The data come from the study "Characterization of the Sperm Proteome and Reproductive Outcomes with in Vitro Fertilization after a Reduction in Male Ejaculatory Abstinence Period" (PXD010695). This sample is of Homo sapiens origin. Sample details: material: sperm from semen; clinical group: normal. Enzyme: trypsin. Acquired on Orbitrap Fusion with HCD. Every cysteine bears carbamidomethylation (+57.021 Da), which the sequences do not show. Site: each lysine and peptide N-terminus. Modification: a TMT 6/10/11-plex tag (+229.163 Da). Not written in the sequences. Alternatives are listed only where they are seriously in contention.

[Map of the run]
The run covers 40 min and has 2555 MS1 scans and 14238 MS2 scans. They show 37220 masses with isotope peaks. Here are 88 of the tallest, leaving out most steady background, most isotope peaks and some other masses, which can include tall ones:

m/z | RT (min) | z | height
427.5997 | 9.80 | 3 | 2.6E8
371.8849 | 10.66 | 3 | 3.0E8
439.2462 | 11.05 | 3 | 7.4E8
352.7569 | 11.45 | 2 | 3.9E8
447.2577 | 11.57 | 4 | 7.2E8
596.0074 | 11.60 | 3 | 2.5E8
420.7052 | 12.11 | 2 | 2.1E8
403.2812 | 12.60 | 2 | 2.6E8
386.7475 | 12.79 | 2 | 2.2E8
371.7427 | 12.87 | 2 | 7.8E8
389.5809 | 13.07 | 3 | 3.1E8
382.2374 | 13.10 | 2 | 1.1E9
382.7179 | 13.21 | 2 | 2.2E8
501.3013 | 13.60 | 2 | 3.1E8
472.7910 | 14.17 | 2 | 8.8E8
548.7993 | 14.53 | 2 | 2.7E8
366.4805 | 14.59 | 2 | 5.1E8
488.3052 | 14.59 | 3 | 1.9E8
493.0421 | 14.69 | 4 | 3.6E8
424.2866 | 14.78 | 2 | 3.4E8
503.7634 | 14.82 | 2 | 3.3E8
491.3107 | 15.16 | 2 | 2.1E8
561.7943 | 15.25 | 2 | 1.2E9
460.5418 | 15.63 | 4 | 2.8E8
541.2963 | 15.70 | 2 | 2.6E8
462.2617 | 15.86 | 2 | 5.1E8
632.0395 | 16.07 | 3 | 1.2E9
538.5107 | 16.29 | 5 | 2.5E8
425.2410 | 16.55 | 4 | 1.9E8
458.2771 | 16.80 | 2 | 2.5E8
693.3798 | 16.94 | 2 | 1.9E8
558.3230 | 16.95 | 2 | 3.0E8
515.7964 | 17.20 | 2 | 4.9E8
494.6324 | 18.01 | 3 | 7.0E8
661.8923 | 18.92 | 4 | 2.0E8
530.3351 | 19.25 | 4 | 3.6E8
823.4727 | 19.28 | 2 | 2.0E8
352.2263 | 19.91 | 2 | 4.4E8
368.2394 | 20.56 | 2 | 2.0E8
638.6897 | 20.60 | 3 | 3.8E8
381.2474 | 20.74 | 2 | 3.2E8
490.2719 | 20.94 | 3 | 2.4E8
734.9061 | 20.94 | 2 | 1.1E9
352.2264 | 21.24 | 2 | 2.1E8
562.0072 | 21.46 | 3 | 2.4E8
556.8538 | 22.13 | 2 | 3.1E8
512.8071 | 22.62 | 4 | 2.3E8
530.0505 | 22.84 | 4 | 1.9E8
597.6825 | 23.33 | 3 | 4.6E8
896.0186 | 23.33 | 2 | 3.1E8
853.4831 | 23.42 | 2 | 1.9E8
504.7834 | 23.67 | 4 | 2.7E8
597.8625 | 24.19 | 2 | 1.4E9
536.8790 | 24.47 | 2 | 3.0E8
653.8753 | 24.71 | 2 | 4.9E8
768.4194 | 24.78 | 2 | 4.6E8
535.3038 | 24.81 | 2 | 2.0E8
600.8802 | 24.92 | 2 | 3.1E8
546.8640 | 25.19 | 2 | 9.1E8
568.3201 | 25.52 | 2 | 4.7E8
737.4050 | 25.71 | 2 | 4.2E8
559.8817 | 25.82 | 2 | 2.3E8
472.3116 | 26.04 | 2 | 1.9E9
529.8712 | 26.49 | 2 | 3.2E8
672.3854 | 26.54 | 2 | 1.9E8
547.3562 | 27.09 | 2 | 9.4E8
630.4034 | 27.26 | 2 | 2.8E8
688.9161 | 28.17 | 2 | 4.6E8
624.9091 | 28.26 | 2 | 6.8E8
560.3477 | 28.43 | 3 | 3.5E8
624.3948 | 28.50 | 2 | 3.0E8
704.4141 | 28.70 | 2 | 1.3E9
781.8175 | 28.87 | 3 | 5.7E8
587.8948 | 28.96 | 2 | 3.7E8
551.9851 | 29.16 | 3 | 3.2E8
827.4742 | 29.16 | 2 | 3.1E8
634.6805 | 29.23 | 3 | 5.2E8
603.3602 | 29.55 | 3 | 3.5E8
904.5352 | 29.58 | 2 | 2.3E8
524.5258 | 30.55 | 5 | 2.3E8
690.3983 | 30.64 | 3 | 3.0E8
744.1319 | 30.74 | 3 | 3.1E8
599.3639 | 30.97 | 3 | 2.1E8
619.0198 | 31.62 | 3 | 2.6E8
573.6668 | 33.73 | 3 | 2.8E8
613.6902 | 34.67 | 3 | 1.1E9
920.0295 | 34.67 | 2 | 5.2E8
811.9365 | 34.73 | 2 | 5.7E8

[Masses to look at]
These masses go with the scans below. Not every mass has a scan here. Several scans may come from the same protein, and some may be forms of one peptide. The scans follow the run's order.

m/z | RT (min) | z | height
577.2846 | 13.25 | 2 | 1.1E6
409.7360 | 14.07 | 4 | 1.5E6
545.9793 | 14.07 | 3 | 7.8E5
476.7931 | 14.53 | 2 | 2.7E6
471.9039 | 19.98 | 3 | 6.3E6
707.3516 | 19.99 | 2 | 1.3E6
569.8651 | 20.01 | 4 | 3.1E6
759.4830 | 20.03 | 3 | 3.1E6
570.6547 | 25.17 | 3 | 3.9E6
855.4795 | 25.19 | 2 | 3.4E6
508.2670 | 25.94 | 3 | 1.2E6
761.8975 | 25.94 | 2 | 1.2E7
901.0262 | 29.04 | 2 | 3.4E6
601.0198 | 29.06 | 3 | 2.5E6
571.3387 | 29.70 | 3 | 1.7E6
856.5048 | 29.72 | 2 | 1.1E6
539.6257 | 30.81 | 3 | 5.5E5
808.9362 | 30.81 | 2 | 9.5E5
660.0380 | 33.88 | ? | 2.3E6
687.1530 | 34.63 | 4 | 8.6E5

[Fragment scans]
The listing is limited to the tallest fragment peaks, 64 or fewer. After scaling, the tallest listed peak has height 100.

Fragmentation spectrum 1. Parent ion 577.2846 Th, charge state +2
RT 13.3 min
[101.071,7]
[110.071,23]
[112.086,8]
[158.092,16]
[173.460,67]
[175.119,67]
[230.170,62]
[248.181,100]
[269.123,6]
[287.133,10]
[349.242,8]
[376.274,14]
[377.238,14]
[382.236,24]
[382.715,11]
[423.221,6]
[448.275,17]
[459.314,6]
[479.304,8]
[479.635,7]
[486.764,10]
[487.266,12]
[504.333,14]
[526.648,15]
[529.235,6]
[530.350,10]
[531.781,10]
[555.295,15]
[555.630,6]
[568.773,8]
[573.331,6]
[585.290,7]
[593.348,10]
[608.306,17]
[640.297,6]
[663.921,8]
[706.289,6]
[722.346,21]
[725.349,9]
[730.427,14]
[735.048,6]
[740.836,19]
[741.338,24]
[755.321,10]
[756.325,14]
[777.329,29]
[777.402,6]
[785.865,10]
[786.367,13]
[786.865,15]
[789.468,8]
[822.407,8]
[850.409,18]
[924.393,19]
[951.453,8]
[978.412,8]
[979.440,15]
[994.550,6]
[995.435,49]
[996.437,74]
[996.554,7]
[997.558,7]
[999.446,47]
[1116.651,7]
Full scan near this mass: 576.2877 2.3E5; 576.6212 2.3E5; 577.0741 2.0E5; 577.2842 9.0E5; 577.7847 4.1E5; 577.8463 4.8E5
Likeliest peptide: FACNQER (99%)
Fragment ions: {"101.071": "imm(Q)", "112.086": "imm(R-17)", "158.092": "y1-17", "175.119": "y1", "230.170": "whole tag", "287.133": "y2-17", "349.242": "a1", "377.238": "b1", "448.275": "b2", "529.235": "y4-17", "568.773": "precursor-17^2", "608.306": "b3", "706.289": "y5", "722.346": "b4", "777.329": "y6", "822.407": "a5", "850.409": "b5", "951.453": "a6", "979.440": "b6"}

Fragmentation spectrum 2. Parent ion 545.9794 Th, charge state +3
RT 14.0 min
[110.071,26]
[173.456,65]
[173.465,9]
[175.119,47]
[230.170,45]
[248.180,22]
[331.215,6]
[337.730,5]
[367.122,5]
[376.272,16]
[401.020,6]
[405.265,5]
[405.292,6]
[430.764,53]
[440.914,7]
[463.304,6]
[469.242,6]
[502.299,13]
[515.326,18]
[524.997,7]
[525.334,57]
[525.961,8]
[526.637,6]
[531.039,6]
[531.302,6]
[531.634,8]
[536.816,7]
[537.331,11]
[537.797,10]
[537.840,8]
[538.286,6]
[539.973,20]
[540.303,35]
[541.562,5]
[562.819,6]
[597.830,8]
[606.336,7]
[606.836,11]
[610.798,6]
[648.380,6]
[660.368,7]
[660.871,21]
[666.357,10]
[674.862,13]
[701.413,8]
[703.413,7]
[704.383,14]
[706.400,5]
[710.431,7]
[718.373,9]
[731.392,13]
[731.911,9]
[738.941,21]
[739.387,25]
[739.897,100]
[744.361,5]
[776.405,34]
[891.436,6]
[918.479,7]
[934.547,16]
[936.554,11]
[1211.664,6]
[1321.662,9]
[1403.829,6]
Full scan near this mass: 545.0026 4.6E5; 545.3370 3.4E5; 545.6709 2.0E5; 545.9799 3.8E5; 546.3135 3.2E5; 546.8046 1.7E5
Likeliest peptide: SKADYTSHLR (99%)
Fragment ions: {"110.071": "imm(H)", "175.119": "y1", "230.170": "whole tag", "337.730": "b2^2", "430.764": "b4^2", "539.973": "precursor-18^3", "540.303": "precursor-17^3", "562.819": "b6^2", "597.830": "b7-17^2", "606.336": "b7^2", "660.368": "y9^2", "666.357": "b8-17^2", "674.862": "b8^2", "776.405": "y6", "891.436": "y7", "1211.664": "b7"}

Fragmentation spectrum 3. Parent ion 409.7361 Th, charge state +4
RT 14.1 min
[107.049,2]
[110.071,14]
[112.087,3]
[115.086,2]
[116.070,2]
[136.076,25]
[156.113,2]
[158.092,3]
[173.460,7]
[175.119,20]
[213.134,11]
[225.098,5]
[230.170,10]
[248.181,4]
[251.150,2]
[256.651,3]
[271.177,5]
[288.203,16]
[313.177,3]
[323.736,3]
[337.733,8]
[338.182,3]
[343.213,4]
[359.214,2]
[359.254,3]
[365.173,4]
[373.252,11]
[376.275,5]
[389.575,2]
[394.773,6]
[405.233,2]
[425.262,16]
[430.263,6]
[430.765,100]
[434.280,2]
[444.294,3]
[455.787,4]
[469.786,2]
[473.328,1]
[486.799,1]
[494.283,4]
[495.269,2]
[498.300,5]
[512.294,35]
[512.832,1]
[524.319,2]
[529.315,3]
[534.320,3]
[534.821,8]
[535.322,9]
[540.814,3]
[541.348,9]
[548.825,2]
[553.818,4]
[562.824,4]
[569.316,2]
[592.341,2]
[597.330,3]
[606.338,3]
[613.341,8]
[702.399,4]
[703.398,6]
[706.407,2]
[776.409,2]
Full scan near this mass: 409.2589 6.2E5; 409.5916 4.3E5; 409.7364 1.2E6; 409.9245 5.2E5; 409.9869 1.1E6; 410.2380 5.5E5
Same neutral mass as scan 2, at another charge and at about the same time. Shared peaks include scan 2's b2^2, b4^2, b6^2, b7^2, y1 and y6.
Likeliest peptide: SKADYTSHLR (99%)
Fragment ions: {"110.071": "imm(H)", "112.087": "imm(R-17)", "136.076": "imm(Y)", "158.092": "y1-17", "175.119": "y1", "213.134": "y3^2", "225.098": "int. SH", "230.170": "whole tag", "251.150": "int. HL", "256.651": "y4^2", "271.177": "y2-17", "288.203": "y2", "337.733": "b2^2", "338.182": "int. SHL", "373.252": "b3^2", "405.233": "precursor-18^4", "425.262": "y3", "430.765": "b4^2", "494.283": "y4-18", "495.269": "y4-17", "512.294": "y4", "553.818": "b6-18^2", "562.824": "b6^2", "597.330": "b7-18^2", "606.338": "b7^2", "613.341": "y5", "776.409": "y6"}

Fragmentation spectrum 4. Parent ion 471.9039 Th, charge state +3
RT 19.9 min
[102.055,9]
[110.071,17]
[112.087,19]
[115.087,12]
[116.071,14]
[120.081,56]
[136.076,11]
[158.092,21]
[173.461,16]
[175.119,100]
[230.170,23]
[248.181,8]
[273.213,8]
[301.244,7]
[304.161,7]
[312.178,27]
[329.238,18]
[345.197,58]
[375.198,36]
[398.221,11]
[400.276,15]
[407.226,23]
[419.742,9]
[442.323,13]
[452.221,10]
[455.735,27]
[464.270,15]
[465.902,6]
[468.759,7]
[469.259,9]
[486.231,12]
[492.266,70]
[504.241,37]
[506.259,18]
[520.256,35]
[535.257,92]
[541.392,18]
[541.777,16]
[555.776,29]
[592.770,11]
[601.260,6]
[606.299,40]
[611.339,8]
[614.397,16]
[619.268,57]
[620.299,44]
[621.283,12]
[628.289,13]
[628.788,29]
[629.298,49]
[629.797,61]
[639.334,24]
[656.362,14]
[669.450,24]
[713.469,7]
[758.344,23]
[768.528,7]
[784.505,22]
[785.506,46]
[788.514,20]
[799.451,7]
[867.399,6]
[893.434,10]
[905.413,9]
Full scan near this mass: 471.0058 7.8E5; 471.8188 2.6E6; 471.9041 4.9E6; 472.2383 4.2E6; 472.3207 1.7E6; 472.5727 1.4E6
Likeliest peptide: DFFRDEAER (99%)
Fragment ions: {"102.055": "imm(E)", "112.087": "imm(R-17)", "120.081": "imm(F)", "158.092": "y1-17", "175.119": "y1", "230.170": "whole tag", "304.161": "y2", "345.197": "b1", "375.198": "y3", "398.221": "b4^2", "455.735": "b5^2", "464.270": "a2", "465.902": "precursor-18^3", "486.231": "y4-18", "492.266": "b2", "504.241": "y4", "520.256": "b6^2", "535.257": "y8^2", "555.776": "b7^2", "601.260": "y5-18", "611.339": "a3", "619.268": "y5", "620.299": "b8^2", "639.334": "b3", "758.344": "y6-17", "893.434": "b5-17", "905.413": "y7-17"}

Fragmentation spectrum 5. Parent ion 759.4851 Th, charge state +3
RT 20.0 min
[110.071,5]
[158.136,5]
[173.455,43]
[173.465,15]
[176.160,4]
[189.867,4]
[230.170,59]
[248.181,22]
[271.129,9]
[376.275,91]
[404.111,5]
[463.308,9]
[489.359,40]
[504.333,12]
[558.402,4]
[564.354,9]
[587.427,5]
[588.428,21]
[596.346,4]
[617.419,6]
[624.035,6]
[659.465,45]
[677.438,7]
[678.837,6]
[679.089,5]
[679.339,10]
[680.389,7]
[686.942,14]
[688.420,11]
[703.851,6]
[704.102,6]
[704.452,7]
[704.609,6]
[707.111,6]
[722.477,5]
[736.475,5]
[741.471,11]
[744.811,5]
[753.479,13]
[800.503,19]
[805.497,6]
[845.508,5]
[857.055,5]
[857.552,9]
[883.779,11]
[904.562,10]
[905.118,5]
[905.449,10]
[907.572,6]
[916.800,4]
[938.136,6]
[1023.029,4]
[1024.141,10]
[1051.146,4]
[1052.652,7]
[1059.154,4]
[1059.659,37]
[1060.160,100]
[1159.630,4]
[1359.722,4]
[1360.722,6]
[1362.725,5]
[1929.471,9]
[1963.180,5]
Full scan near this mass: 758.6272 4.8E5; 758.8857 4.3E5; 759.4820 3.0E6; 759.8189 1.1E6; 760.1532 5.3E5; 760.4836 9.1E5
Likeliest peptide: KGIKEEVQLTSK (99%)
Fragment ions: {"230.170": "whole tag", "376.275": "y1", "463.308": "y2", "564.354": "y3", "587.427": "b1", "677.438": "y4", "686.942": "b6^2", "736.475": "b7^2", "753.479": "precursor-18^3", "800.503": "b8^2", "805.497": "y5", "845.508": "y11^2", "904.562": "y6", "907.572": "b10^2"}

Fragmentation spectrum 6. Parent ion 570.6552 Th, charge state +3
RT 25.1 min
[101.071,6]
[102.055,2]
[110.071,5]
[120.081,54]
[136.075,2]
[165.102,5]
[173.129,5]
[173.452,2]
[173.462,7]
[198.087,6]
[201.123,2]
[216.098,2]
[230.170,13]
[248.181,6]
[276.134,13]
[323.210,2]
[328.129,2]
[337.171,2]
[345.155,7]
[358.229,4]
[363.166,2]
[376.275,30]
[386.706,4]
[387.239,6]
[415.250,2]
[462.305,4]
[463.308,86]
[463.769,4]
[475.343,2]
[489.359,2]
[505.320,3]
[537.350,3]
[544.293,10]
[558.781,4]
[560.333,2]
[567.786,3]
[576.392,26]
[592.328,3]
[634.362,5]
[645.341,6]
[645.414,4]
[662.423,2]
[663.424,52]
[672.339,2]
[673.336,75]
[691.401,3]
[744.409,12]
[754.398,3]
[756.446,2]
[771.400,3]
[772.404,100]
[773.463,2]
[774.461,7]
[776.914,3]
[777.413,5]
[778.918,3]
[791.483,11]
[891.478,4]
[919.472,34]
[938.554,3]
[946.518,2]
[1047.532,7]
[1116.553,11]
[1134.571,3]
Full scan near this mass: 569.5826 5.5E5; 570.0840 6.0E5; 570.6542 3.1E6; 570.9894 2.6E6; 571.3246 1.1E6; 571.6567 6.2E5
Likeliest peptide: QGEEVFQSLSK (99%)
Fragment ions: {"101.071": "imm(Q)", "102.055": "imm(E)", "120.081": "imm(F)", "173.129": "int. SL-28", "198.087": "int. QS-18", "201.123": "int. SL", "216.098": "int. QS", "230.170": "whole tag", "276.134": "int. FQ", "323.210": "y4-18^2", "345.155": "int. FQS-18", "358.229": "b1", "363.166": "int. FQS", "376.275": "y1", "387.239": "y5-18^2", "415.250": "b2", "463.308": "y2", "544.293": "b3", "576.392": "y3", "645.341": "a4", "645.414": "y4-18", "663.424": "y4", "673.336": "b4", "744.409": "a5", "754.398": "b5-18", "772.404": "b5", "774.461": "y5-17", "791.483": "y5", "891.478": "a6", "919.472": "b6", "938.554": "y6", "1047.532": "b7", "1116.553": "b8-18", "1134.571": "b8"}

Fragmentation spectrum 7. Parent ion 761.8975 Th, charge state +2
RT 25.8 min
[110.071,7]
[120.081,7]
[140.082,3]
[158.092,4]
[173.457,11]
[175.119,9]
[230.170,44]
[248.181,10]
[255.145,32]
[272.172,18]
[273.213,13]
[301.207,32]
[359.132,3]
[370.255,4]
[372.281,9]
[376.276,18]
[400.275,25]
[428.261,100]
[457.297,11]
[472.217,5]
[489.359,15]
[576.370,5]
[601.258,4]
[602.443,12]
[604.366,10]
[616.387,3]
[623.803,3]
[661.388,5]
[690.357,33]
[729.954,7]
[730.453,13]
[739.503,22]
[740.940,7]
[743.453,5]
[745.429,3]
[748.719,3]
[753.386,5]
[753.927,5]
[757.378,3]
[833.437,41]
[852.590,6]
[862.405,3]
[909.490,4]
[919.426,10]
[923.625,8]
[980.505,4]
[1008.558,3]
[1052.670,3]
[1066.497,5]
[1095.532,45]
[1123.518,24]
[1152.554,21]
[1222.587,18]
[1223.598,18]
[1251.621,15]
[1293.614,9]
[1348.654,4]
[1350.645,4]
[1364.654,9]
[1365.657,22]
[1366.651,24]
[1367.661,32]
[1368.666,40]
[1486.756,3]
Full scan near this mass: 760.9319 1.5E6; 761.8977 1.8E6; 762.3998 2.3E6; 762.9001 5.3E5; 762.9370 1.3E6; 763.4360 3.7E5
Likeliest peptide: AVGFGGDFDGVPR (99%)
Fragment ions: {"120.081": "imm(F)", "158.092": "y1-17", "175.119": "y1", "230.170": "whole tag", "255.145": "y2-17", "272.172": "y2", "273.213": "a1", "301.207": "b1", "372.281": "a2", "400.275": "b2", "428.261": "y4", "457.297": "b3", "576.370": "a4", "604.366": "b4", "661.388": "b5", "690.357": "y6", "753.386": "precursor-17^2", "833.437": "b7", "862.405": "y8", "919.426": "y9", "980.505": "b8", "1066.497": "y10", "1095.532": "b9", "1123.518": "y11", "1152.554": "b10", "1222.587": "y12", "1223.598": "y12+i", "1251.621": "b11"}

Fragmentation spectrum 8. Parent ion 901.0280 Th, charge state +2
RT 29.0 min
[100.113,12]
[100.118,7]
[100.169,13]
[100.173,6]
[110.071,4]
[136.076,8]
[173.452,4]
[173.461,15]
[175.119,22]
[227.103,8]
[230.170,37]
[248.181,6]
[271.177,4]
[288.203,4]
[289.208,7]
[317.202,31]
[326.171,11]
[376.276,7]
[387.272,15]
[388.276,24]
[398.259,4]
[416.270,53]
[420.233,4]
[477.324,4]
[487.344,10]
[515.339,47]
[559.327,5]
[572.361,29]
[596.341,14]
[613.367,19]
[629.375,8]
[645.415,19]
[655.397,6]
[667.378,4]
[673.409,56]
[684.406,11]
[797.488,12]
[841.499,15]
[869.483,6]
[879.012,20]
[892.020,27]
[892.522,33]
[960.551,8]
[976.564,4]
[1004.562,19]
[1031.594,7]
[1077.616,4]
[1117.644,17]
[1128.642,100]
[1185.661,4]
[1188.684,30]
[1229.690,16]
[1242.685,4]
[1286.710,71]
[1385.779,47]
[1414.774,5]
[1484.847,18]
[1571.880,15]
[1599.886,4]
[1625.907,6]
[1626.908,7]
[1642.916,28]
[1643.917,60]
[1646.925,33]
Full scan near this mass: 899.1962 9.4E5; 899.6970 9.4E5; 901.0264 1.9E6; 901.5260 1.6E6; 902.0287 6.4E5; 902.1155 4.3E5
Likeliest peptide: SVVGTPAYLAPEVLR (99%)
Fragment ions: {"136.076": "imm(Y)", "175.119": "y1", "227.103": "int. PE", "230.170": "whole tag", "271.177": "y2-17", "288.203": "y2", "289.208": "a1", "317.202": "b1", "326.171": "int. PEV", "387.272": "y3", "388.276": "a2", "398.259": "b2-18", "416.270": "b2", "487.344": "a3", "515.339": "b3", "572.361": "b4", "596.341": "y5-17", "613.367": "y5", "645.415": "a5", "655.397": "b5-18", "667.378": "y6-17", "673.409": "b5", "684.406": "y6", "797.488": "y7", "841.499": "b7", "892.020": "precursor-18^2", "892.522": "precursor-18^2+i", "960.551": "y8", "976.564": "a8", "1004.562": "b8", "1031.594": "y9", "1117.644": "b9", "1128.642": "y10", "1188.684": "b10", "1229.690": "y11", "1286.710": "y12", "1385.779": "y13", "1414.774": "b12", "1484.847": "y14"}

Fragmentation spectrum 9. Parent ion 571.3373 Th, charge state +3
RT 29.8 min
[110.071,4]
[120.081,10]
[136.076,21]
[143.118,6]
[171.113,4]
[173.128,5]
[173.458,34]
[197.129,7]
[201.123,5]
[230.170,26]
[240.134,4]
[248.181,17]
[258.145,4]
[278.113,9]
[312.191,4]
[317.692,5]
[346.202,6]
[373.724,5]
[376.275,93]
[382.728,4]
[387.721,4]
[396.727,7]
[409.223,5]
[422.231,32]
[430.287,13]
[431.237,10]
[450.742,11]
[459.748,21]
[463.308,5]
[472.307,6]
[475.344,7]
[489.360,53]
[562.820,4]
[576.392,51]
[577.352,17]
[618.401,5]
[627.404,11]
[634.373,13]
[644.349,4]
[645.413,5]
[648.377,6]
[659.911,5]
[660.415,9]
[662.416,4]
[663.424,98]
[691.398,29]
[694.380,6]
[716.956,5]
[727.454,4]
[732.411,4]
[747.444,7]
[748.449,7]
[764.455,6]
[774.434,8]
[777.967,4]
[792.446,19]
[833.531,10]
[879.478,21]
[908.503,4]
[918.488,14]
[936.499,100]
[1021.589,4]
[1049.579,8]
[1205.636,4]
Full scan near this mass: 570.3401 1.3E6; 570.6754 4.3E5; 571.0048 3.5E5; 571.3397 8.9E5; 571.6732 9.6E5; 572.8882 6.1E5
Likeliest peptide: SLFGGTSGLSSLK (99%)
Fragment ions: {"120.081": "imm(F)", "143.118": "int. GL-28", "171.113": "int. GL", "173.128": "int. LS-28", "201.123": "int. LS", "230.170": "whole tag", "240.134": "int. SGL-18", "258.145": "int. SGL", "376.275": "y1", "430.287": "b2", "489.360": "y2", "576.392": "y3", "577.352": "b3", "634.373": "b4", "645.413": "y4-18", "663.424": "y4", "691.398": "b5", "764.455": "a6", "774.434": "b6-18", "792.446": "b6", "833.531": "y6", "879.478": "b7", "908.503": "a8", "918.488": "b8-18", "936.499": "b8", "1021.589": "a9", "1049.579": "b9", "1205.636": "b11-18"}

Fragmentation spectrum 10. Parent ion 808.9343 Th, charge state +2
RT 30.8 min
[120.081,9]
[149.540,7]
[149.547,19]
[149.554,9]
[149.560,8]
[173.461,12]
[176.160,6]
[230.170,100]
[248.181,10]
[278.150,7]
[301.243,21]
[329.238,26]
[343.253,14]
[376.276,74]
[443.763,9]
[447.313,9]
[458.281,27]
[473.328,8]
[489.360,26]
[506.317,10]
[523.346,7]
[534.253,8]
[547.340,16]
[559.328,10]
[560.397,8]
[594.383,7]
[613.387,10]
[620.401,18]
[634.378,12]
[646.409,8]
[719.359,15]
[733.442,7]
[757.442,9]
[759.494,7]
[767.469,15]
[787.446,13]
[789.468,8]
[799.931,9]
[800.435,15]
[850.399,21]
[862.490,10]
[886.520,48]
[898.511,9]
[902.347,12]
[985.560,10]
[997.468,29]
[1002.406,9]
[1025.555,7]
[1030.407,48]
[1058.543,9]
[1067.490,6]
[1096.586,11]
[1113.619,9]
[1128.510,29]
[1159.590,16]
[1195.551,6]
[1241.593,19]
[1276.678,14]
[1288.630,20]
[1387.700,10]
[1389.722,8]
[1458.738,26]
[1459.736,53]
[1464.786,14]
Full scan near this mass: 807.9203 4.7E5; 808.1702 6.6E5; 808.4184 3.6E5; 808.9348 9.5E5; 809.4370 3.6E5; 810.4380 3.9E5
Likeliest peptide: VETCMFMIK (99%)
Fragment ions: {"120.081": "imm(F)", "230.170": "whole tag", "301.243": "a1", "329.238": "b1", "376.276": "y1", "458.281": "b2", "489.360": "y2", "559.328": "b3", "620.401": "y3", "719.359": "b4", "767.469": "y4", "799.931": "precursor-18^2", "800.435": "precursor-18^2+i", "850.399": "b5", "898.511": "y5", "997.468": "b6", "1058.543": "y6", "1128.510": "b7", "1159.590": "y7", "1241.593": "b8", "1288.630": "y8"}

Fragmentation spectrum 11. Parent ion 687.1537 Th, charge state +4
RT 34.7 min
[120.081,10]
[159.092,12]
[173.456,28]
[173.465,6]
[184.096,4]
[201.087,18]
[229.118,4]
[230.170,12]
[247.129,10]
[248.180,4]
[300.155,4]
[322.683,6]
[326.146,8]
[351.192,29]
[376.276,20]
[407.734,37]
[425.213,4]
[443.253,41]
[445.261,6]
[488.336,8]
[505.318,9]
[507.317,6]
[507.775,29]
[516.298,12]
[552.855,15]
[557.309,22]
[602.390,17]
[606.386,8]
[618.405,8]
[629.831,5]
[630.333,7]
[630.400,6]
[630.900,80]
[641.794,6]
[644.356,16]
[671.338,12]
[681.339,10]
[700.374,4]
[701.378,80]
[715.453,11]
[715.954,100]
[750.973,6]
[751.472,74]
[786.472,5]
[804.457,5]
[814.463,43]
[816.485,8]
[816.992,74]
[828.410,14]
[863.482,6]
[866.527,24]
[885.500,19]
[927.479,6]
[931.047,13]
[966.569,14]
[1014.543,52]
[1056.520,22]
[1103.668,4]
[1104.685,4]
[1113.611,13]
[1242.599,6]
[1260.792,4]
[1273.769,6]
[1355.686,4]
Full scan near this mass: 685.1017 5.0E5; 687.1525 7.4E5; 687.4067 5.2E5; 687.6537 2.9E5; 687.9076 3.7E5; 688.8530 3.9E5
Likeliest peptide: SGAAQGLAEVMAGLGVEKLEK (99%)
Fragment ions: {"201.087": "int. AE", "229.118": "int. EV", "230.170": "whole tag", "300.155": "int. AEV", "376.276": "y1", "445.261": "b3", "488.336": "y4^2", "505.318": "y2", "516.298": "b4", "552.855": "y5^2", "602.390": "y6^2", "618.405": "y3", "630.900": "y7^2", "644.356": "b5", "701.378": "b6", "715.954": "y9^2", "751.472": "y10^2", "786.472": "a7", "814.463": "b7", "816.992": "y11^2", "866.527": "y12^2", "885.500": "b8", "931.047": "y13^2", "966.569": "y14^2", "1014.543": "b9", "1113.611": "b10", "1260.792": "y7", "1355.686": "b13-17"}

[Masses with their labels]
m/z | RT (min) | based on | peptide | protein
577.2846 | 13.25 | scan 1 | FACNQER | HECTD4
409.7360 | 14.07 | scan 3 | SKADYTSHLR | GCN1
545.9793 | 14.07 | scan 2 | SKADYTSHLR | GCN1
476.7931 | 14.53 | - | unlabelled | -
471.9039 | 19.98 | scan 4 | DFFRDEAER | DPEP1
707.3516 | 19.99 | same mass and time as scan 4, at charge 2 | DFFRDEAER | DPEP1
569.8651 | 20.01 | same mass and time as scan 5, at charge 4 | KGIKEEVQLTSK | GCN1
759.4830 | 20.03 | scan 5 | KGIKEEVQLTSK | GCN1
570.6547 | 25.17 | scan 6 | QGEEVFQSLSK | GCN1
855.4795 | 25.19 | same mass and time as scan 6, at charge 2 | QGEEVFQSLSK | GCN1
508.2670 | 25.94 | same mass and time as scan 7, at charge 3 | AVGFGGDFDGVPR | DPEP1
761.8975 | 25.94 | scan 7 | AVGFGGDFDGVPR | DPEP1
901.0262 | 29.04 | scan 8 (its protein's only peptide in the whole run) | SVVGTPAYLAPEVLR | PRKD1 (or a close relative) (rests on one peptide)
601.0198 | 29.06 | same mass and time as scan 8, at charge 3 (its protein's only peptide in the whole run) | SVVGTPAYLAPEVLR | PRKD1 (or a close relative) (rests on one peptide)
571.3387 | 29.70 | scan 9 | SLFGGTSGLSSLK | HECTD4
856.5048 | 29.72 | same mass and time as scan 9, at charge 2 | SLFGGTSGLSSLK | HECTD4
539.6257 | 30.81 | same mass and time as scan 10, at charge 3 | VETCMFMIK | HECTD4
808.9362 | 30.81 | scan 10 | VETCMFMIK | HECTD4
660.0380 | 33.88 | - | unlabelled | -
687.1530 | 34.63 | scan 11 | SGAAQGLAEVMAGLGVEKLEK | GCN1

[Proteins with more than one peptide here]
- Scans 1, 9 and 10: 3 peptides of Probable E3 ubiquitin-protein ligase HECTD4 (HECTD4, Q9Y4D8). These scans cover residues 156-168, 3914-3920 and 3961-3969 of its 3996 residues.
- Scans 2, 3, 5, 6 and 11: 4 peptides of Stalled ribosome sensor GCN1 (GCN1, Q92616). These scans cover residues 818-829, 1714-1734, 2182-2191 and 2624-2634 of its 2671 residues.
- Scans 4 and 7: 2 peptides of Dipeptidase 1 (DPEP1, P16444). These scans cover residues 17-25 and 298-310 of its 411 residues.